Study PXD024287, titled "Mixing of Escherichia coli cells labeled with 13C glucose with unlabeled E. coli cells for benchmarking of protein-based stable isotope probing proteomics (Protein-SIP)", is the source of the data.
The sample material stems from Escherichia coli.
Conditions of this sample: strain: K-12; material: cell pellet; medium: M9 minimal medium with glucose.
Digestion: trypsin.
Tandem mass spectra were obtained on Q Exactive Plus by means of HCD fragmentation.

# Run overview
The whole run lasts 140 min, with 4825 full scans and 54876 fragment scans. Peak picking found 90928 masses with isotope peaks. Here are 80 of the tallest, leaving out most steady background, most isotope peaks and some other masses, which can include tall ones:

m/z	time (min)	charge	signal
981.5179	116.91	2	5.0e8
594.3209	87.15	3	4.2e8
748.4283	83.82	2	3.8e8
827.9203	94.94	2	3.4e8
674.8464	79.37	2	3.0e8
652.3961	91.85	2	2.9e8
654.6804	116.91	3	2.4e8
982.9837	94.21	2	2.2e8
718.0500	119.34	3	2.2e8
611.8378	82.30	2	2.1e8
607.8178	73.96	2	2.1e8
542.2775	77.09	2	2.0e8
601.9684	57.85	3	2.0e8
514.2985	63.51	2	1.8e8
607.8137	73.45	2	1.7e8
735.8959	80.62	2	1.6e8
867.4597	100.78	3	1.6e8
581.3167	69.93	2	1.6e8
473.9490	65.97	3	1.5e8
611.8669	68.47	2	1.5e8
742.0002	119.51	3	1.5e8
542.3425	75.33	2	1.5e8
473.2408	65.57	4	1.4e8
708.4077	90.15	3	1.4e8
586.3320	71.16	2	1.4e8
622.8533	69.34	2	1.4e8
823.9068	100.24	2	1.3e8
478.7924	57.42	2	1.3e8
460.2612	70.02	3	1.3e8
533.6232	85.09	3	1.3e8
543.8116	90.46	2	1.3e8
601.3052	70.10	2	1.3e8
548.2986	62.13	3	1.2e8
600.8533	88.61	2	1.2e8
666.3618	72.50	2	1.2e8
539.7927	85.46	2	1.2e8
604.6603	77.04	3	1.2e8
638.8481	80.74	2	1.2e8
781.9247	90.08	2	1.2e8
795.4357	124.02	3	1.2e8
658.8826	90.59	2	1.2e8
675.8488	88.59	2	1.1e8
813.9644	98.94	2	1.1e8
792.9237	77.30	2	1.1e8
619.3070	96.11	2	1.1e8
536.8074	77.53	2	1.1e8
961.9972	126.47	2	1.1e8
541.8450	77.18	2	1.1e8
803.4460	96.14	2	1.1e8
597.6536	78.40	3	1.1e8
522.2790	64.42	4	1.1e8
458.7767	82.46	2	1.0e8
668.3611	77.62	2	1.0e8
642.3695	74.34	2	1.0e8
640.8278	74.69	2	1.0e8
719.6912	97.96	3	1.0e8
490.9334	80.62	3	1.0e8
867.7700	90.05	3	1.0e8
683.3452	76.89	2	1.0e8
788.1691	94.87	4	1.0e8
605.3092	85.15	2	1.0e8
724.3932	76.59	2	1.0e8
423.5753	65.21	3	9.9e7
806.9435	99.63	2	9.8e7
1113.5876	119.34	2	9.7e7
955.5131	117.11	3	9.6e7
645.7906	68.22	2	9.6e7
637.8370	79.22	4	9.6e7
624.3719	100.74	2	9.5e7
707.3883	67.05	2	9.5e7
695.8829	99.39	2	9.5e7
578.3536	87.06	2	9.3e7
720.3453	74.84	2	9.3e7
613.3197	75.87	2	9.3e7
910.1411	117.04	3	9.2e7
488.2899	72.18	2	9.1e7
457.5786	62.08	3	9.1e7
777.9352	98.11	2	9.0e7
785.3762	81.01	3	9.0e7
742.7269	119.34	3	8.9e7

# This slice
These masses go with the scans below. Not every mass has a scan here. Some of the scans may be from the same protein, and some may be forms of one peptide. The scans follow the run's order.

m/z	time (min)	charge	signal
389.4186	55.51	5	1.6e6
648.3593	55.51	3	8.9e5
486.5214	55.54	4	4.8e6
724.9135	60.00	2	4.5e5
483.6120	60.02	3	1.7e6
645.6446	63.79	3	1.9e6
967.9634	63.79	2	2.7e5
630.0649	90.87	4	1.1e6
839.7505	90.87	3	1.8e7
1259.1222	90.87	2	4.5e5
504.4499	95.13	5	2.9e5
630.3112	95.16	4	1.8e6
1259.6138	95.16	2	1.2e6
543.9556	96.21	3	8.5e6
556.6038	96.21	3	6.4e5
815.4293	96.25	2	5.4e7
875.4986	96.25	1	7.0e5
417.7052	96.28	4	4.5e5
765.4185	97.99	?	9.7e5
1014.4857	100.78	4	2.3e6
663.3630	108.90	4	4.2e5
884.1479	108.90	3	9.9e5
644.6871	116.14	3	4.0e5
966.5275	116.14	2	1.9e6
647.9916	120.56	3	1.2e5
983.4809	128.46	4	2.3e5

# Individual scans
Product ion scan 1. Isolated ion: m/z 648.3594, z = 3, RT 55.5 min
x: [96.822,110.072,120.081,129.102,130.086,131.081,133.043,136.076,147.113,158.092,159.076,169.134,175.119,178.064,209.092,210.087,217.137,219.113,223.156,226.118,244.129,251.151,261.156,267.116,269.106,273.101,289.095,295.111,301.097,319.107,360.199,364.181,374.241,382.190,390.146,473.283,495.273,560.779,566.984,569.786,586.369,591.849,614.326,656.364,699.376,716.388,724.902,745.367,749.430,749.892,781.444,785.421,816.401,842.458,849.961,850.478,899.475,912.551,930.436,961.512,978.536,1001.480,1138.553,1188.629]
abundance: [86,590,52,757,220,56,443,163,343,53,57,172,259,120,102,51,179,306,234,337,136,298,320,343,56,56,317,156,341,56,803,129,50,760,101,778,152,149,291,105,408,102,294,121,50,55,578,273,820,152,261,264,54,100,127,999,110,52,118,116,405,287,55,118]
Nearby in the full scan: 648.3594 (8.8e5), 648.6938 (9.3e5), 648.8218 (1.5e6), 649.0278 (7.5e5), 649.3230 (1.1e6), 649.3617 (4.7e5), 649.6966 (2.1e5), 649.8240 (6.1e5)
Explained peaks: y1 +K at 147.113, y2 +N at 261.156, y2++ at 131.081, y3 +L at 374.241, y9 at 912.551, y11++ +NR at 591.849, y12++ +E at 656.364, y13++ +H at 724.902, y14++ +I at 781.444, y15++ +H at 849.961, y15+++ at 566.984, b3 +LMH at 382.190, b4 +I at 495.273, b12++ at 699.376, b13++ +T at 749.892, b14++ +A at 785.421, y1-H2O at 129.102, y1-NH3 at 130.086, y2-NH3 at 244.129, y13-NH3++ at 716.388, b3-H2O at 364.181, b5-H2O at 614.326, a2 at 217.137, imm. H at 110.072
Likeliest peptide: LMHIHENRPGVLTALNK (99%)
Protein: D-3-phosphoglycerate dehydrogenase (serA, P0A9T2)
Likely co-fragmented peptide: GTC[+57.0215]QTYILGQR, charge 2, m/z 648.82; its peaks: b2 at 159.076, y1 at 175.119, b3 at 319.107, y3 at 360.199, y4 at 473.283, y5 at 586.369, y6 at 749.430, y7 at 850.478, y8 at 978.536

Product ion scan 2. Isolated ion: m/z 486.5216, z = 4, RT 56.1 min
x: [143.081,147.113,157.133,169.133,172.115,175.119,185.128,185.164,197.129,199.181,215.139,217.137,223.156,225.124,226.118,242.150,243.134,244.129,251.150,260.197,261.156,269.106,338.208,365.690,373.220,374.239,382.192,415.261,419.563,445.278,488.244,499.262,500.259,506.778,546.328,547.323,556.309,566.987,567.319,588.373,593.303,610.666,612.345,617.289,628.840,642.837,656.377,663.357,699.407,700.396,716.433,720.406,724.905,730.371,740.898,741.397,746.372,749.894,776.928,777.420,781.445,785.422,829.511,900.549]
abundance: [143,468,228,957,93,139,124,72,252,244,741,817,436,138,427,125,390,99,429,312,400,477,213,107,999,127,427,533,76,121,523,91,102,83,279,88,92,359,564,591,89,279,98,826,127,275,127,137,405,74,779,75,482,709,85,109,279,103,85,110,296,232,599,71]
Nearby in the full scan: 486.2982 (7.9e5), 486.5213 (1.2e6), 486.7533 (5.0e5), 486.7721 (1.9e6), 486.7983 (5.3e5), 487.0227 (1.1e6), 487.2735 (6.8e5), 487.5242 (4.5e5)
Same neutral mass as scan 1, in a different charge state. Shared peaks include scan 1's b14++, y1, y2, y3, y12++, y13++, y14++ and y15+++.
Explained peaks: y1 +K at 147.113, y2 +N at 261.156, y3 +L at 374.239, y4 +A at 445.278, y5 +T at 546.328, y12++ at 656.377, y13++ +H at 724.905, y14++ +I at 781.445, y15+++ +H at 566.987, y16+++ +M at 610.666, b3 +LMH at 382.192, b10++ at 593.303, b11++ +V at 642.837, b14++ +LTA at 785.422, y2-NH3 at 244.129, b13-H2O++ at 740.898, b13-NH3++ at 741.397, a2 at 217.137, y15+++ isotope at 567.319
Likeliest peptide: LMHIHENRPGVLTALNK (99%)
Protein: D-3-phosphoglycerate dehydrogenase (serA, P0A9T2)

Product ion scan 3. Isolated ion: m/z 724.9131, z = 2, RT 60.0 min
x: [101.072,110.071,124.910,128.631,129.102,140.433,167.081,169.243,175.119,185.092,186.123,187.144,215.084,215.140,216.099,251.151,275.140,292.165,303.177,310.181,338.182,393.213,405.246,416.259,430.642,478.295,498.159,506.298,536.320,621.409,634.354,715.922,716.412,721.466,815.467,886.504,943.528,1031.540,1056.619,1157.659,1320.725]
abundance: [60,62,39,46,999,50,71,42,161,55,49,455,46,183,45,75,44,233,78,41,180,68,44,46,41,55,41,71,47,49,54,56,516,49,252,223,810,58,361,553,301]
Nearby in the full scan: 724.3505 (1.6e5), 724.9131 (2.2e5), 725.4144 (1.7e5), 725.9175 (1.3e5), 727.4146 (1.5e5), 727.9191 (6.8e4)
Explained peaks: y1 +R at 175.119, y2 +Q at 303.177, y3 +I at 416.259, y6 +NSV at 716.412, y7 +V at 815.467, y8 +A at 886.504, y9 +G at 943.528, y10 +L at 1056.619, y11 +T at 1157.659, y12 +Y at 1320.725, b2 +KY at 292.165, b3 +T at 393.213, b4 +L at 506.298, b6 +GA at 634.354, b2-NH3 at 275.140, internal TL-CO at 187.144, internal TL at 215.140, imm. Q at 101.072
Likeliest peptide: KYTLGAVNSVIQR (99%)
Protein: Cystathionine beta-lyase MetC (metC, P06721)

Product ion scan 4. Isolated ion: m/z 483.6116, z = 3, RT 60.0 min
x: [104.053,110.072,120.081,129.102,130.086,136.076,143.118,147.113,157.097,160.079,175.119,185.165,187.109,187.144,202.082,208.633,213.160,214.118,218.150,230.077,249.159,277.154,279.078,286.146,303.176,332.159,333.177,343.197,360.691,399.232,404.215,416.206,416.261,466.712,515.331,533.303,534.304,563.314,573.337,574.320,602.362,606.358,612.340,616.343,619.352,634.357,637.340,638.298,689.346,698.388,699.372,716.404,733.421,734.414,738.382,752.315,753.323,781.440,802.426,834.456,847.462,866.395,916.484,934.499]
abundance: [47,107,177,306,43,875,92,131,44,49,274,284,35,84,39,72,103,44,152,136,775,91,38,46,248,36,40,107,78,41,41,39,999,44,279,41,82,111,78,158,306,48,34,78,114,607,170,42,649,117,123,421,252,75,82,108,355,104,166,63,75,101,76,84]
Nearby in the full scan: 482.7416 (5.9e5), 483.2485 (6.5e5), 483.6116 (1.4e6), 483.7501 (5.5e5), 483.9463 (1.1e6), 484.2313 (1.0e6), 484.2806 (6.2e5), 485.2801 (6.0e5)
The same neutral mass as scan 3, in a different charge state and at about the same time. Recurring here: scan 3's b6, y1, y2, y3 and y6.
Explained peaks: y1 +R at 175.119, y2 +Q at 303.176, y3 +I at 416.261, y3++ at 208.633, y4 +V at 515.331, y5 +S at 602.362, y6 +N at 716.404, b5 at 563.314, b6 +A at 634.357, b7 +V at 733.421, b8 +N at 847.462, b9 +S at 934.499, y2-NH3 at 286.146, y3-NH3 at 399.232, y6-H2O at 698.388, y6-NH3 at 699.372, b6-H2O at 616.343, b9-H2O at 916.484, a6 at 606.358, internal VI-CO at 185.165, internal SV at 187.109, internal NS at 202.082, internal VI at 213.160, internal VN at 214.118, internal TLGA at 343.197, imm. Y at 136.076
Likeliest peptide: KYTLGAVNSVIQR (99%)
Protein: Cystathionine beta-lyase MetC (metC, P06721)

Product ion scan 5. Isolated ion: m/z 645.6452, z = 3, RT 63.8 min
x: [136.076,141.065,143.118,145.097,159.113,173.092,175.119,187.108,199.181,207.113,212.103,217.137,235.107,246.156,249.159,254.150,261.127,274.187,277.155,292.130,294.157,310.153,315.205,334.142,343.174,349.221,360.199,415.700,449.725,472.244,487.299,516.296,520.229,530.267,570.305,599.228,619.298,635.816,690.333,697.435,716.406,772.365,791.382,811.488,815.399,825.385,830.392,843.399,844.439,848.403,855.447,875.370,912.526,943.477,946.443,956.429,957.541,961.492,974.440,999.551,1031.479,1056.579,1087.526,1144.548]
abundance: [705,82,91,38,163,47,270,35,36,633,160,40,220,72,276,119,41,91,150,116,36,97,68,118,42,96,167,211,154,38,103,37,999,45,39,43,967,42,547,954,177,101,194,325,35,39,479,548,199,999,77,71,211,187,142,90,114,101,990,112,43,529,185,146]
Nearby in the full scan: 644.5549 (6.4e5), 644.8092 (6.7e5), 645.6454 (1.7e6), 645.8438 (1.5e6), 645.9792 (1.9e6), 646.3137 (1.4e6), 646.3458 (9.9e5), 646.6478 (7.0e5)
Explained peaks: y1 +R at 175.119, y2 +A at 246.156, y3 +N at 360.199, y4 +C[+57.0215] at 520.229, y5 +V at 619.298, y5++ at 310.153, y6 +A at 690.333, y7 +T at 791.382, y8 +G at 848.403, y9 +I at 961.492, b2 +YL at 277.155, b5 +VGH at 570.305, b7 +SD at 772.365, b8 +A at 843.399, b9 +M at 974.440, b10 +I at 1087.526, b11 +G at 1144.548, y3-NH3 at 343.174, y8-H2O at 830.392, y8-H2O++ at 415.700, y9-H2O at 943.477, y9-H2O++ at 472.244, b8-H2O at 825.385, b9-H2O at 956.429, a2 at 249.159, a8 at 815.399, a9 at 946.443, internal TA-CO at 145.097, internal TA at 173.092, internal VGH at 294.157, imm. Y at 136.076
Likeliest peptide: YLVGHSDAMIGTAVC[+57.0215]NAR (99%)
Protein: Cystathionine beta-lyase MetC (metC, P06721)
Likely co-fragmented peptide: AYGSTNPINVVR, charge 2, m/z 645.84; its peaks: b2 at 235.107, y2 at 274.187, b3 at 292.130, y4 at 487.299, y6 at 697.435, y8 at 912.526, y10 at 1056.579

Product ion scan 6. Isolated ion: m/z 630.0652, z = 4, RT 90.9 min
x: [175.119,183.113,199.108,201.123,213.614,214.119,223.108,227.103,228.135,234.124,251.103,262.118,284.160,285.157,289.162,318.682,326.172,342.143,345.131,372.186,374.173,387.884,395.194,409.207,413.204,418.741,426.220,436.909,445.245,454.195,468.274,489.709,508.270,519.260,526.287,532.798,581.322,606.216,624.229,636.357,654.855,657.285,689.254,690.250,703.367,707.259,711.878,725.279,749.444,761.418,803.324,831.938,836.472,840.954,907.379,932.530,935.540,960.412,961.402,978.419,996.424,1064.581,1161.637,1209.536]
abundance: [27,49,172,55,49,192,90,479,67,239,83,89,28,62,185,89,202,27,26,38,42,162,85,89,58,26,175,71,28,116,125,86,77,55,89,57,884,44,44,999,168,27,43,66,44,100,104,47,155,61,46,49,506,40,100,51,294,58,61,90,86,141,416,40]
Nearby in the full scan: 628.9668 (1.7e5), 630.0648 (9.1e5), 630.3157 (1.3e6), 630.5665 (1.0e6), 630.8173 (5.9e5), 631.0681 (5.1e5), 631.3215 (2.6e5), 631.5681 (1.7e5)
Explained peaks: y1 +R at 175.119, y3 +GG at 289.162, y4 +H at 426.220, y4++ at 213.614, y6 +PL at 636.357, y6++ at 318.682, y7 +L at 749.444, y8 +S at 836.472, y8++ at 418.741, y9 +V at 935.540, y9++ at 468.274, y10 +E at 1064.581, y10++ at 532.798, y11 +P at 1161.637, y11++ at 581.322, y11+++ at 387.884, y12++ +F at 654.855, y12+++ at 436.909, y13++ +N at 711.878, y14++ +V at 761.418, b2 +YS at 251.103, b6 at 624.229, b7 +T at 725.279, b10 +LSA at 996.424, b12 +VN at 1209.536, y13-NH3++ at 703.367, y16-NH3++ at 831.938, b6-H2O at 606.216, b7-H2O at 707.259, b9-H2O at 907.379, b10-H2O at 978.419, a2 at 223.108, internal LS-H2O at 183.113, internal PE-CO at 199.108, internal LS at 201.123, internal VN at 214.119, internal PE at 227.103, internal NF-CO at 234.124, internal NF at 262.118, internal AVN at 285.157, internal PEV at 326.172, internal SAVN at 372.186, internal FPE at 374.173, internal PEVS at 413.204, internal PEVSL at 526.287
Likeliest peptide: YSDNGSTLSAVNFPEVSLPLHGGR (99%)
Protein: D-3-phosphoglycerate dehydrogenase (serA, P0A9T2)

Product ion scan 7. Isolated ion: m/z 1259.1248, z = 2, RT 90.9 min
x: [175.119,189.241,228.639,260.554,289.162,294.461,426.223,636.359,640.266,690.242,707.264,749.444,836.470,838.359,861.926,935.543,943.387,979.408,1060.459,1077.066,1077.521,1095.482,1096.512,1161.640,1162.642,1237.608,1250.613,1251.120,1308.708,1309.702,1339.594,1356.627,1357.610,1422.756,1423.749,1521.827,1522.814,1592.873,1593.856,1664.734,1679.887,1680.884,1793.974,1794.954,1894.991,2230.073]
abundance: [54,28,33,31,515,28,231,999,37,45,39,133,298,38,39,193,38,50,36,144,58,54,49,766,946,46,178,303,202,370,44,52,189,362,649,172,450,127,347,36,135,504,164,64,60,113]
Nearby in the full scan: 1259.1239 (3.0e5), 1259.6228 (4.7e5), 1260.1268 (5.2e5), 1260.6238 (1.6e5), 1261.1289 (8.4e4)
Same neutral mass as scan 6, in a different charge state and at about the same time. Shared peaks include that scan's y1, y3, y4, y6, y7, y8, y9 and y11.
Explained peaks: y1 +R at 175.119, y3 +GG at 289.162, y4 +H at 426.223, y6 +PL at 636.359, y7 +L at 749.444, y8 +S at 836.470, y9 +V at 935.543, y11 +PE at 1161.640, y12 +F at 1308.708, y13 +N at 1422.756, y14 +V at 1521.827, y15 +A at 1592.873, y16 +S at 1679.887, b8 at 838.359, b7-H2O at 707.264, b10-NH3 at 979.408, b13-NH3 at 1339.594, b16-NH3 at 1664.734, prec-NH3++ at 1250.613, y11 isotope at 1162.642, prec-NH3++ isotope at 1251.120
Likeliest peptide: YSDNGSTLSAVNFPEVSLPLHGGR (99%)
Protein: D-3-phosphoglycerate dehydrogenase (serA, P0A9T2)

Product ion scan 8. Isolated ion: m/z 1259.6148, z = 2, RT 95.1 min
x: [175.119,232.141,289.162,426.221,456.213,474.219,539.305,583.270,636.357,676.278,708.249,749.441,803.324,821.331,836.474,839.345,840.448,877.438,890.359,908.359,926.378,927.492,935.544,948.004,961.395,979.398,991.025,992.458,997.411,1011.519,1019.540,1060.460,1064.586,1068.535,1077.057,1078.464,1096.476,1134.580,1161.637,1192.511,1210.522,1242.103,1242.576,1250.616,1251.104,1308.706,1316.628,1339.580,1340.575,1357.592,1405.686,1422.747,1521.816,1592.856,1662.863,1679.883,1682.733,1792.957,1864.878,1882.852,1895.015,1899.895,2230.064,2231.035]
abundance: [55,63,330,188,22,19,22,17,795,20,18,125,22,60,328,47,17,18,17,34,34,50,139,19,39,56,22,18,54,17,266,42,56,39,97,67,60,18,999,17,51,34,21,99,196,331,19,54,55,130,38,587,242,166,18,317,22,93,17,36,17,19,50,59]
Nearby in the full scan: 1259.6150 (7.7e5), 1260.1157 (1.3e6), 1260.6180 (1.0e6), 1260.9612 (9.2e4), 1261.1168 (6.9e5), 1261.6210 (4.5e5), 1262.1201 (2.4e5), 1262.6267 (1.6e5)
Compared with scan 7, this peptide measures about 0.98 Da heavier. Recurring here: scan 7's y8, y9, y11, y12, y13, y14, y15 and y16. Moved by the same mass: that scan's b8 to 839.345.
Explained peaks: y1 +R at 175.119, y2 +G at 232.141, y3 +G at 289.162, y4 +H at 426.221, y5 +L at 539.305, y6 +P at 636.357, y7 +L at 749.441, y8 +S at 836.474, y9 +V at 935.544, y10 +E at 1064.586, y11 +P at 1161.637, y12 +F at 1308.706, y13 +N at 1422.747, y14 +V at 1521.816, y15 +A at 1592.856, y16 +S at 1679.883, y16++ at 840.448, y17 +L at 1792.957, y19++ +ST at 991.025, y20++ +G at 1019.540, y21++ +N[+0.9840] at 1077.057, b8 at 839.345, b9 +S at 926.378, b10 +A at 997.411, b11 +V at 1096.476, b12 +N at 1210.522, b13 +F at 1357.592, b21 at 2230.064, y16-NH3 at 1662.863, y21-NH3++ at 1068.535, b7-H2O at 708.249, b8-H2O at 821.331, b9-H2O at 908.359, b10-H2O at 979.398, b11-H2O at 1078.464, b12-H2O at 1192.511, b13-H2O at 1339.580, b13-NH3 at 1340.575, prec-H2O++ at 1250.616, prec-NH3++ at 1251.104
Likeliest peptide: YSDN[+0.9840]GSTLSAVNFPEVSLPLHGGR (98%)
Protein: D-3-phosphoglycerate dehydrogenase (serA, P0A9T2)

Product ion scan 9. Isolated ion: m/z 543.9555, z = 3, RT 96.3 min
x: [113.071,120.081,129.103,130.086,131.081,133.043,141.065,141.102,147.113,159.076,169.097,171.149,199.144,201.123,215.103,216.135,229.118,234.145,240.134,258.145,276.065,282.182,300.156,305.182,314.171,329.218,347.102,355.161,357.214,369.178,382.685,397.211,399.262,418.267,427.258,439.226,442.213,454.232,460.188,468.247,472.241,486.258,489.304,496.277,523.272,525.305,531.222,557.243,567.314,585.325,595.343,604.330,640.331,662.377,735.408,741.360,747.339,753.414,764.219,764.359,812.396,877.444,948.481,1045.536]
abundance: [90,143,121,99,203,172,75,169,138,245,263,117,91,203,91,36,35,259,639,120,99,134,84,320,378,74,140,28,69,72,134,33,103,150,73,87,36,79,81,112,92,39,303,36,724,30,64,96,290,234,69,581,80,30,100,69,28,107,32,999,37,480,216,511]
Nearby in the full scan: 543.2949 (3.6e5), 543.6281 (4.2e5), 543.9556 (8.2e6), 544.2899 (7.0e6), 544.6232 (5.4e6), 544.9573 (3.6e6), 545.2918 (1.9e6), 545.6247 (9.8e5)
Explained peaks: y1 +K at 147.113, y2 +S at 234.145, y3 +A at 305.182, y4 +L at 418.267, y5 +A at 489.304, y6 +D at 604.330, y7 +C[+57.0215] at 764.359, y7++ at 382.685, y8 +L at 877.444, y8++ at 439.226, y9 +A at 948.481, y10 +P at 1045.536, y10++ at 523.272, b2 +GT at 159.076, b3 +V at 258.145, b4 +V at 357.214, b5 +D at 472.241, b6 +I at 585.325, b8 +PA at 753.414, y1-H2O at 129.103, y1-NH3 at 130.086, y2-H2O at 216.135, y4-NH3++ at 201.123, y7-NH3 at 747.339, b2-H2O at 141.065, b3-H2O at 240.134, b5-H2O at 454.232, b6-H2O at 567.314, b8-H2O at 735.408, a2 at 131.081, a4 at 329.218, internal PA-CO at 141.102, internal PA at 169.097, internal VV-CO at 171.149, internal VV at 199.144, internal VD at 215.103, internal DI at 229.118, internal C[+57.0215]D at 276.065, internal IPA at 282.182, internal DAL at 300.156, internal VVD at 314.171, internal C[+57.0215]DA at 347.102, internal DIPA at 397.211, internal VVDI at 427.258, internal PALC[+57.0215] at 442.213, internal ALC[+57.0215]D at 460.188, internal PALC[+57.0215]D at 557.243, imm. C(cam) at 133.043
Likeliest peptide: GTVVDIPALC[+57.0215]DALASK (99%)
Protein: D-3-phosphoglycerate dehydrogenase (serA, P0A9T2)

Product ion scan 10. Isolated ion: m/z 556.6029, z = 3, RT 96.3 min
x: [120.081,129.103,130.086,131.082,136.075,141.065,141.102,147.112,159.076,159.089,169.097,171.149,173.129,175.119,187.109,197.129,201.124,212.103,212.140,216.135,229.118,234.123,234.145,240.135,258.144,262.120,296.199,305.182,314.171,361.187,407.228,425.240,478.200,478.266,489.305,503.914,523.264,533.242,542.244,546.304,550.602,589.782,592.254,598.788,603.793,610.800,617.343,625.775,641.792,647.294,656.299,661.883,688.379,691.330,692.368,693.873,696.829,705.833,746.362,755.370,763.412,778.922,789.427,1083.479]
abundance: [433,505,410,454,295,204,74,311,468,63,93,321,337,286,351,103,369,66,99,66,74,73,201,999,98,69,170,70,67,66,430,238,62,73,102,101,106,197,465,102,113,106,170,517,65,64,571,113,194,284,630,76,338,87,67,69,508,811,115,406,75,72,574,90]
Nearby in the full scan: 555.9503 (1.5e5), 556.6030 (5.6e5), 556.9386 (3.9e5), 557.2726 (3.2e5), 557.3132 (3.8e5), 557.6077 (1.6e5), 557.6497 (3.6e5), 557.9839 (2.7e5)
Compared with scan 9, this peptide measures about 37.94 Da heavier. Recurring here: scan 9's b2, b3, y1, y2, y3 and y5. Moved by the same mass, divided by the ion's charge: that scan's y10 to 1083.479, y10++ to 542.244.
Explained peaks: y1 +K at 147.112, y2 +S at 234.145, y3 +A at 305.182, y5 +AL at 489.305, y10 at 1083.479, y10++ at 542.244, y11++ +I at 598.788, y12++ +D at 656.299, y13++ +V at 705.833, y14++ +V at 755.370, y14+++ at 503.914, b2 +GT at 159.076, b3 +V at 258.144, y1-H2O at 129.103, y1-NH3 at 130.086, y2-H2O at 216.135, y4-NH3++ at 201.124, y10-H2O++ at 533.242, y11-H2O++ at 589.782, y12-H2O++ at 647.294, y13-H2O++ at 696.829, y14-H2O++ at 746.362, b2-H2O at 141.065, b3-H2O at 240.135, a2 at 131.082, prec-H2O+++ at 550.602, internal PA-CO at 141.102, internal PA at 169.097, internal DI at 229.118, internal VVD at 314.171, internal VDIP at 425.240
Likeliest peptide: GTVVDIPALC[+57.0215]DALASK with a calcium ion in place of two protons (+37.947 Da); the site is not settled (90%)
Protein: D-3-phosphoglycerate dehydrogenase (serA, P0A9T2)

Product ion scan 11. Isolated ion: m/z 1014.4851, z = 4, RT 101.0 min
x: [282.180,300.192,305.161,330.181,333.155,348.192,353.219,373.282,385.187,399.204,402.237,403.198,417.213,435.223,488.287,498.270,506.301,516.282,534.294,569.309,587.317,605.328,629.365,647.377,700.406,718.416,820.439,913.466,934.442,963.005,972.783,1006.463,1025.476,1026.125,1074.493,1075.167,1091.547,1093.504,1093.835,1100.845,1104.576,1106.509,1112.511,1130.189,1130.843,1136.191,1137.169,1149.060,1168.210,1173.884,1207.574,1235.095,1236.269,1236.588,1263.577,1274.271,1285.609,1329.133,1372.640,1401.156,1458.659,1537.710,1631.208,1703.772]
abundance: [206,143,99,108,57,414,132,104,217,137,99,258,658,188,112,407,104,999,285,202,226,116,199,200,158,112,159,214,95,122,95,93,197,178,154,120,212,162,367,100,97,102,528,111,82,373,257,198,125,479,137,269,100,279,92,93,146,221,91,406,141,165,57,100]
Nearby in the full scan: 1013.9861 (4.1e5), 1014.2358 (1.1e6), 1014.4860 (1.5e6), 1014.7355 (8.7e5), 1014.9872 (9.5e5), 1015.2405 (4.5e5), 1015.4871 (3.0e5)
Explained peaks: no ion series assigned
Likeliest peptide: unassigned
Some peaks fit a peptide that may have been co-isolated: SFISVIAGGFGTDGSSTGDDQEVGEHREITAEETAELLK, charge 4, m/z 1013.98; its peaks: b3 at 348.192, y3 at 373.282, b4 at 435.223, b5 at 534.294, b6 at 647.377, b7 at 718.416, y10 at 1104.576

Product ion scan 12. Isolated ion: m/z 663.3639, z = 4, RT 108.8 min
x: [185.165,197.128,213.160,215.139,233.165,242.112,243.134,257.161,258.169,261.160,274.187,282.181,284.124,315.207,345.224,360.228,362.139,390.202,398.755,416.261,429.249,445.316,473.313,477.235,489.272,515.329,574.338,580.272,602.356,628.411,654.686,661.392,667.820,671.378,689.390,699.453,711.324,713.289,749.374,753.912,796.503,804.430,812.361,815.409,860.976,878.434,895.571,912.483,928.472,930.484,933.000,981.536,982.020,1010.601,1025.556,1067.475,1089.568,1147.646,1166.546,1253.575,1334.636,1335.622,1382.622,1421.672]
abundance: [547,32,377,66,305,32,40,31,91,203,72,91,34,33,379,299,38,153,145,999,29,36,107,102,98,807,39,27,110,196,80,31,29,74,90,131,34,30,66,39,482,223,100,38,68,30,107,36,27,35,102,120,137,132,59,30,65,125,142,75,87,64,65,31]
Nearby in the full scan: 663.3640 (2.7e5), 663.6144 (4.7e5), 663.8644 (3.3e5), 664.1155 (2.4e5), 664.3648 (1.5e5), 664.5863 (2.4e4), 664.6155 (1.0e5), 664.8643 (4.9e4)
Explained peaks: y2 +VR at 274.187, y3 +A at 345.224, y4 +A at 416.261, y5 +V at 515.329, y5++ at 258.169, y6 +I at 628.411, y7 +A at 699.453, y8 +P at 796.503, y8++ at 398.755, y9 +V at 895.571, y10 +D at 1010.601, y11 +H at 1147.646, y11++ at 574.338, y14++ +MEV at 753.912, y15++ +T at 804.430, y16++ +I at 860.976, y18++ +GS at 933.000, y19++ +P at 981.536, y19+++ at 654.686, y21++ +ES at 1089.568, b2 +IV at 213.160, b3 +F at 360.228, b4 +L at 473.313, b5 +E at 602.356, b6 +S at 689.390, b9 +PGS at 930.484, b16++ at 878.434, y2-NH3 at 257.161, b6-H2O at 671.378, b9-H2O at 912.483, b10-H2O at 1025.556, a2 at 185.165, a4 at 445.316, a6 at 661.392, internal VP at 197.128, internal IT at 215.139, internal FL-CO at 233.165, internal SPG at 242.112, internal LE at 243.134, internal FL at 261.160, internal PAI at 282.181, internal TME at 362.139, internal FLE at 390.202, internal FLES at 477.235, internal VFLE at 489.272
Likeliest peptide: IVFLESPGSITMEVHDVPAIVAAVR (99%)
Protein: Cystathionine beta-lyase MetC (metC, P06721)

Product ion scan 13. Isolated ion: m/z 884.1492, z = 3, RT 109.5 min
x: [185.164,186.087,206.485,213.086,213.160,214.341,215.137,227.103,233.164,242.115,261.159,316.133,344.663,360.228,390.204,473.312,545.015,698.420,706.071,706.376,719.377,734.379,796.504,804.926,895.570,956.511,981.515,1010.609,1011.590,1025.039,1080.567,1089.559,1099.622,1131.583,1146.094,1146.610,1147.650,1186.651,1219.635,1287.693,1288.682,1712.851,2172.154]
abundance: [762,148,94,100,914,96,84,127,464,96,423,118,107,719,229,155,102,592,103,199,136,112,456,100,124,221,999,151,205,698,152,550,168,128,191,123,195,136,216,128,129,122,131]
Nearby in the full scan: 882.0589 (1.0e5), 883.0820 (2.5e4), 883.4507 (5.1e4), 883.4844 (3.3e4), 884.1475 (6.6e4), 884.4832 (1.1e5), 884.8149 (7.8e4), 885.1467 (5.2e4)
Same neutral mass as scan 12, in a different charge state. Recurring here: scan 12's b3, b4, y8, y9, y10, y11, y19++ and y21++.
Explained peaks: y8 at 796.504, y9 +V at 895.570, y10 +D at 1010.609, y11 +H at 1147.650, y19++ at 981.515, y20++ +S at 1025.039, y21++ +E at 1089.559, y22++ +L at 1146.094, y23++ +F at 1219.635, b2 +IV at 213.160, b3 +F at 360.228, b4 +L at 473.312, y21-H2O++ at 1080.567, a2 at 185.164, internal IT at 215.137, internal FL-CO at 233.164, internal SPG at 242.115, internal FL at 261.159, internal FLE at 390.204
Likeliest peptide: IVFLESPGSITMEVHDVPAIVAAVR (90%)
Protein: Cystathionine beta-lyase MetC (metC, P06721)

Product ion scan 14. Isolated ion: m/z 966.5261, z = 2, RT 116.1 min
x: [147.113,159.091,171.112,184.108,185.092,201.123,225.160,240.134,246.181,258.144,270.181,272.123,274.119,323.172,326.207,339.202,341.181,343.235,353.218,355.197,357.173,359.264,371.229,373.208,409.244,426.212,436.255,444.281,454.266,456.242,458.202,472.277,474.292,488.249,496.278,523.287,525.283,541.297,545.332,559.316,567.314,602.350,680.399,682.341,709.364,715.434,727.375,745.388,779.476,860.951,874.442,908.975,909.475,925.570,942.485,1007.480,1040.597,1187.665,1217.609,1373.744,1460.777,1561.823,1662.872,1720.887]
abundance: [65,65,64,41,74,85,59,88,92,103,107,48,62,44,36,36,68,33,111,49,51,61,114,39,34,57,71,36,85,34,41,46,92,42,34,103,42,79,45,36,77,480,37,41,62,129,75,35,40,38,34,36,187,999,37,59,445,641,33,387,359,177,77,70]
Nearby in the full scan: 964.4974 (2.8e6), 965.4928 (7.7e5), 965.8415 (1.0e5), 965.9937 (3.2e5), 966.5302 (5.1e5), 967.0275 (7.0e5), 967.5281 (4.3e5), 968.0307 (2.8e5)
Explained peaks: y1 +K at 147.113, y2 +V at 246.181, y3 +I at 359.264, y4 +D at 474.292, y5 +A at 545.332, y6 +G at 602.350, y7 +I at 715.434, y9 +PL at 925.570, y10 +D at 1040.597, y11 +F at 1187.665, y12 +W at 1373.744, y13 +S at 1460.777, y14 +T at 1561.823, y15 +T at 1662.872, b2 +LG at 171.112, b3 +V at 270.181, b4 +T at 371.229, b5 +T at 472.277, b7 +SW at 745.388, b9 +FD at 1007.480, b11 +PL at 1217.609, b4-H2O at 353.218, b5-H2O at 454.266, b6-H2O at 541.297, b7-H2O at 727.375, b8-H2O at 874.442, a4 at 343.235, a5 at 444.281, internal VT at 201.123, internal GVT-H2O at 240.134, internal GVT at 258.144, internal SW at 274.119, internal IGAD at 357.173, internal PLIGAD at 567.314, imm. W at 159.091
Likeliest peptide: LGVTTSWFDPLIGADIVK (99%)
Protein: Cystathionine beta-lyase MetC (metC, P06721)

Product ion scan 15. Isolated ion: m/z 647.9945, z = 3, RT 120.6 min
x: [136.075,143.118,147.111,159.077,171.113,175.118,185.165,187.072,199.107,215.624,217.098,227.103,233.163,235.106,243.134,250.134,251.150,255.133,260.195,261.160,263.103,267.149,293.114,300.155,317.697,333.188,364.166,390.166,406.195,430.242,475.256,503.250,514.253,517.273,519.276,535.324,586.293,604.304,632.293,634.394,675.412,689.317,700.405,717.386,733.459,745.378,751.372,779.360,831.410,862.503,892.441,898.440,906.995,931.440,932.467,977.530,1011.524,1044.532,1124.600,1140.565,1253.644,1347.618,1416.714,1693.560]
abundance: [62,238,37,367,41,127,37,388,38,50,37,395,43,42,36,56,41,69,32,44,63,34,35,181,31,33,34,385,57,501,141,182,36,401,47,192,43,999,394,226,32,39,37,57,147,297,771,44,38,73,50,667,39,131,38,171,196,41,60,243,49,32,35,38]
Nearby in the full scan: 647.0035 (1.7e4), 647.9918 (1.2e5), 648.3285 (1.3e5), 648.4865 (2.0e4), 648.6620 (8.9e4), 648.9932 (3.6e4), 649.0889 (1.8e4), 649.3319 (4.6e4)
Explained peaks: y1 +R at 175.118, y3 +SA at 333.188, y4 +P at 430.242, y4++ at 215.624, y5 +S at 517.273, y6 +S at 604.304, y7 +F at 751.372, y8 +F at 898.440, y9 +I at 1011.524, y10 +E at 1140.565, y11 +I at 1253.644, y12 +Y at 1416.714, b2 +DA at 187.072, b3 +L at 300.155, b6 +PEY at 689.317, b8 +IE at 931.440, b9 +I at 1044.532, y5-H2O++ at 250.134, y6-H2O at 586.293, a2 at 159.077, internal PE-CO at 199.107, internal FS-H2O at 217.098, internal PE at 227.103, internal IF-CO at 233.163, internal FS at 235.106, internal IE at 243.134, internal IF at 261.160, internal EY at 293.114, internal PEY at 390.166, internal EYI at 406.195, internal LPEY at 503.250, internal PEYIE at 632.293, internal PEYIEI at 745.378, imm. Y at 136.075
Likeliest peptide: DALPEYIEIFFSSPSAR (99%)
Protein: Type I restriction enzyme EcoKI specificity subunit (hsdS, P05719)

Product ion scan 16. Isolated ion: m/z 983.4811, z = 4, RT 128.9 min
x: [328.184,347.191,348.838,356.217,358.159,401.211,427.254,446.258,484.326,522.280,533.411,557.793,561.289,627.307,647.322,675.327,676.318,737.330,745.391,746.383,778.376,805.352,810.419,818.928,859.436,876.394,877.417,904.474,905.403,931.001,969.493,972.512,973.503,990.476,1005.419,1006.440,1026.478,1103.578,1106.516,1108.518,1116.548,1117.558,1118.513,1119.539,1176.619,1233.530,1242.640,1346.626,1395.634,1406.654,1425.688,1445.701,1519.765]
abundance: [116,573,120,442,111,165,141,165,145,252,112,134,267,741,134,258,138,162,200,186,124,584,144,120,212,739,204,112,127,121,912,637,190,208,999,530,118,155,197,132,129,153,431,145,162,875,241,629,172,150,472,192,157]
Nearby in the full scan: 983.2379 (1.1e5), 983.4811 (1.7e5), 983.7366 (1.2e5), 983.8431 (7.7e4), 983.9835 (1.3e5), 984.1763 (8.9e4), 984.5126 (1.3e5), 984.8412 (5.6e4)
Explained peaks: y3 +AEK at 347.191, y4 +V at 446.258, y5 +D at 561.289, y7 +DE at 805.352, y8 +A at 876.394, y9 +E at 1005.419, y10 +I at 1118.513, y11 +D at 1233.530, y12 +I at 1346.626, y13 +V at 1445.701, b7 at 745.391, b8 +N at 859.436, b9 +I at 972.512, b12 +AAQ at 1242.640, internal VID at 328.184, internal DIE at 358.159, internal VVID at 427.254
Likeliest peptide: IFAEQGVNIAAQYLQ[+0.9840]TSAQMGYVVIDIEADEDVAEK isolated at M+1 (35%) / IFAEQGVNIAAQYLQTSAQ[+0.9840]MGYVVIDIEADEDVAEK isolated at M+1 (30%) / IFAEQGVNIAAQYLQTSAQMGYVVIDIEADEDVAEK isolated at M+2 (15%) / IFAEQGVNIAAQ[+0.9840]YLQTSAQMGYVVIDIEADEDVAEK isolated at M+1 (5%)
The 1 Da shift has two readings: isotope or deamidation.
Protein: D-3-phosphoglycerate dehydrogenase (serA, P0A9T2)

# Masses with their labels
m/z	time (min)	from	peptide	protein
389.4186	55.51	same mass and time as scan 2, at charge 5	LMHIHENRPGVLTALNK	serA
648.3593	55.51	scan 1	LMHIHENRPGVLTALNK	serA
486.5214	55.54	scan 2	LMHIHENRPGVLTALNK	serA
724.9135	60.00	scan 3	KYTLGAVNSVIQR	metC
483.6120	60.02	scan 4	KYTLGAVNSVIQR	metC
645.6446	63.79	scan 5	YLVGHSDAMIGTAVC[+57.0215]NAR	metC
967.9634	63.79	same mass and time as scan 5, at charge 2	YLVGHSDAMIGTAVC[+57.0215]NAR	metC
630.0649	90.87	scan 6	YSDNGSTLSAVNFPEVSLPLHGGR	serA
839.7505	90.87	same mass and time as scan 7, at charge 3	YSDNGSTLSAVNFPEVSLPLHGGR	serA
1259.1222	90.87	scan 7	YSDNGSTLSAVNFPEVSLPLHGGR	serA
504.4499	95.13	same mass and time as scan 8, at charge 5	YSDN[+0.9840]GSTLSAVNFPEVSLPLHGGR	serA
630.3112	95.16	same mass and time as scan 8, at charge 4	YSDN[+0.9840]GSTLSAVNFPEVSLPLHGGR	serA
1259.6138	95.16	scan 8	YSDN[+0.9840]GSTLSAVNFPEVSLPLHGGR	serA
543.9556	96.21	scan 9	GTVVDIPALC[+57.0215]DALASK	serA
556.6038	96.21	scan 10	GTVVDIPALC[+57.0215]DALASK plus a calcium ion in place of two protons (+37.947 Da), site not determined	serA
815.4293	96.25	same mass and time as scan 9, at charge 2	GTVVDIPALC[+57.0215]DALASK	serA
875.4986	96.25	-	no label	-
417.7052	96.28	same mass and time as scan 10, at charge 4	GTVVDIPALC[+57.0215]DALASK and a calcium ion in place of two protons (+37.947 Da), position not fixed by the fragments	serA
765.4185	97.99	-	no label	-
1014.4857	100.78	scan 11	no label	-
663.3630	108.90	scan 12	IVFLESPGSITMEVHDVPAIVAAVR	metC
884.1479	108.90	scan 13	IVFLESPGSITMEVHDVPAIVAAVR	metC
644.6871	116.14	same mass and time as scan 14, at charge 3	LGVTTSWFDPLIGADIVK	metC
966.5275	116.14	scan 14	LGVTTSWFDPLIGADIVK	metC
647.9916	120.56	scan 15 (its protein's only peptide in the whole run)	DALPEYIEIFFSSPSAR	hsdS (rests on one peptide)
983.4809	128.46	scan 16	IFAEQGVNIAAQYLQ[+0.9840]TSAQMGYVVIDIEADEDVAEK isolated at M+1 (uncertain)	serA

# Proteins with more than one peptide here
- Scans 1, 2, 6, 7, 8, 9, 10 and 16: 4 peptides of D-3-phosphoglycerate dehydrogenase (serA, P0A9T2). These scans cover residues 241-256, 315-338 and 340-392 of its 410 residues.
- Scans 3, 4, 5, 12, 13 and 14: 4 peptides of Cystathionine beta-lyase MetC (metC, P06721). These scans cover residues 18-30, 125-142, 150-174 and 211-228 of its 395 residues.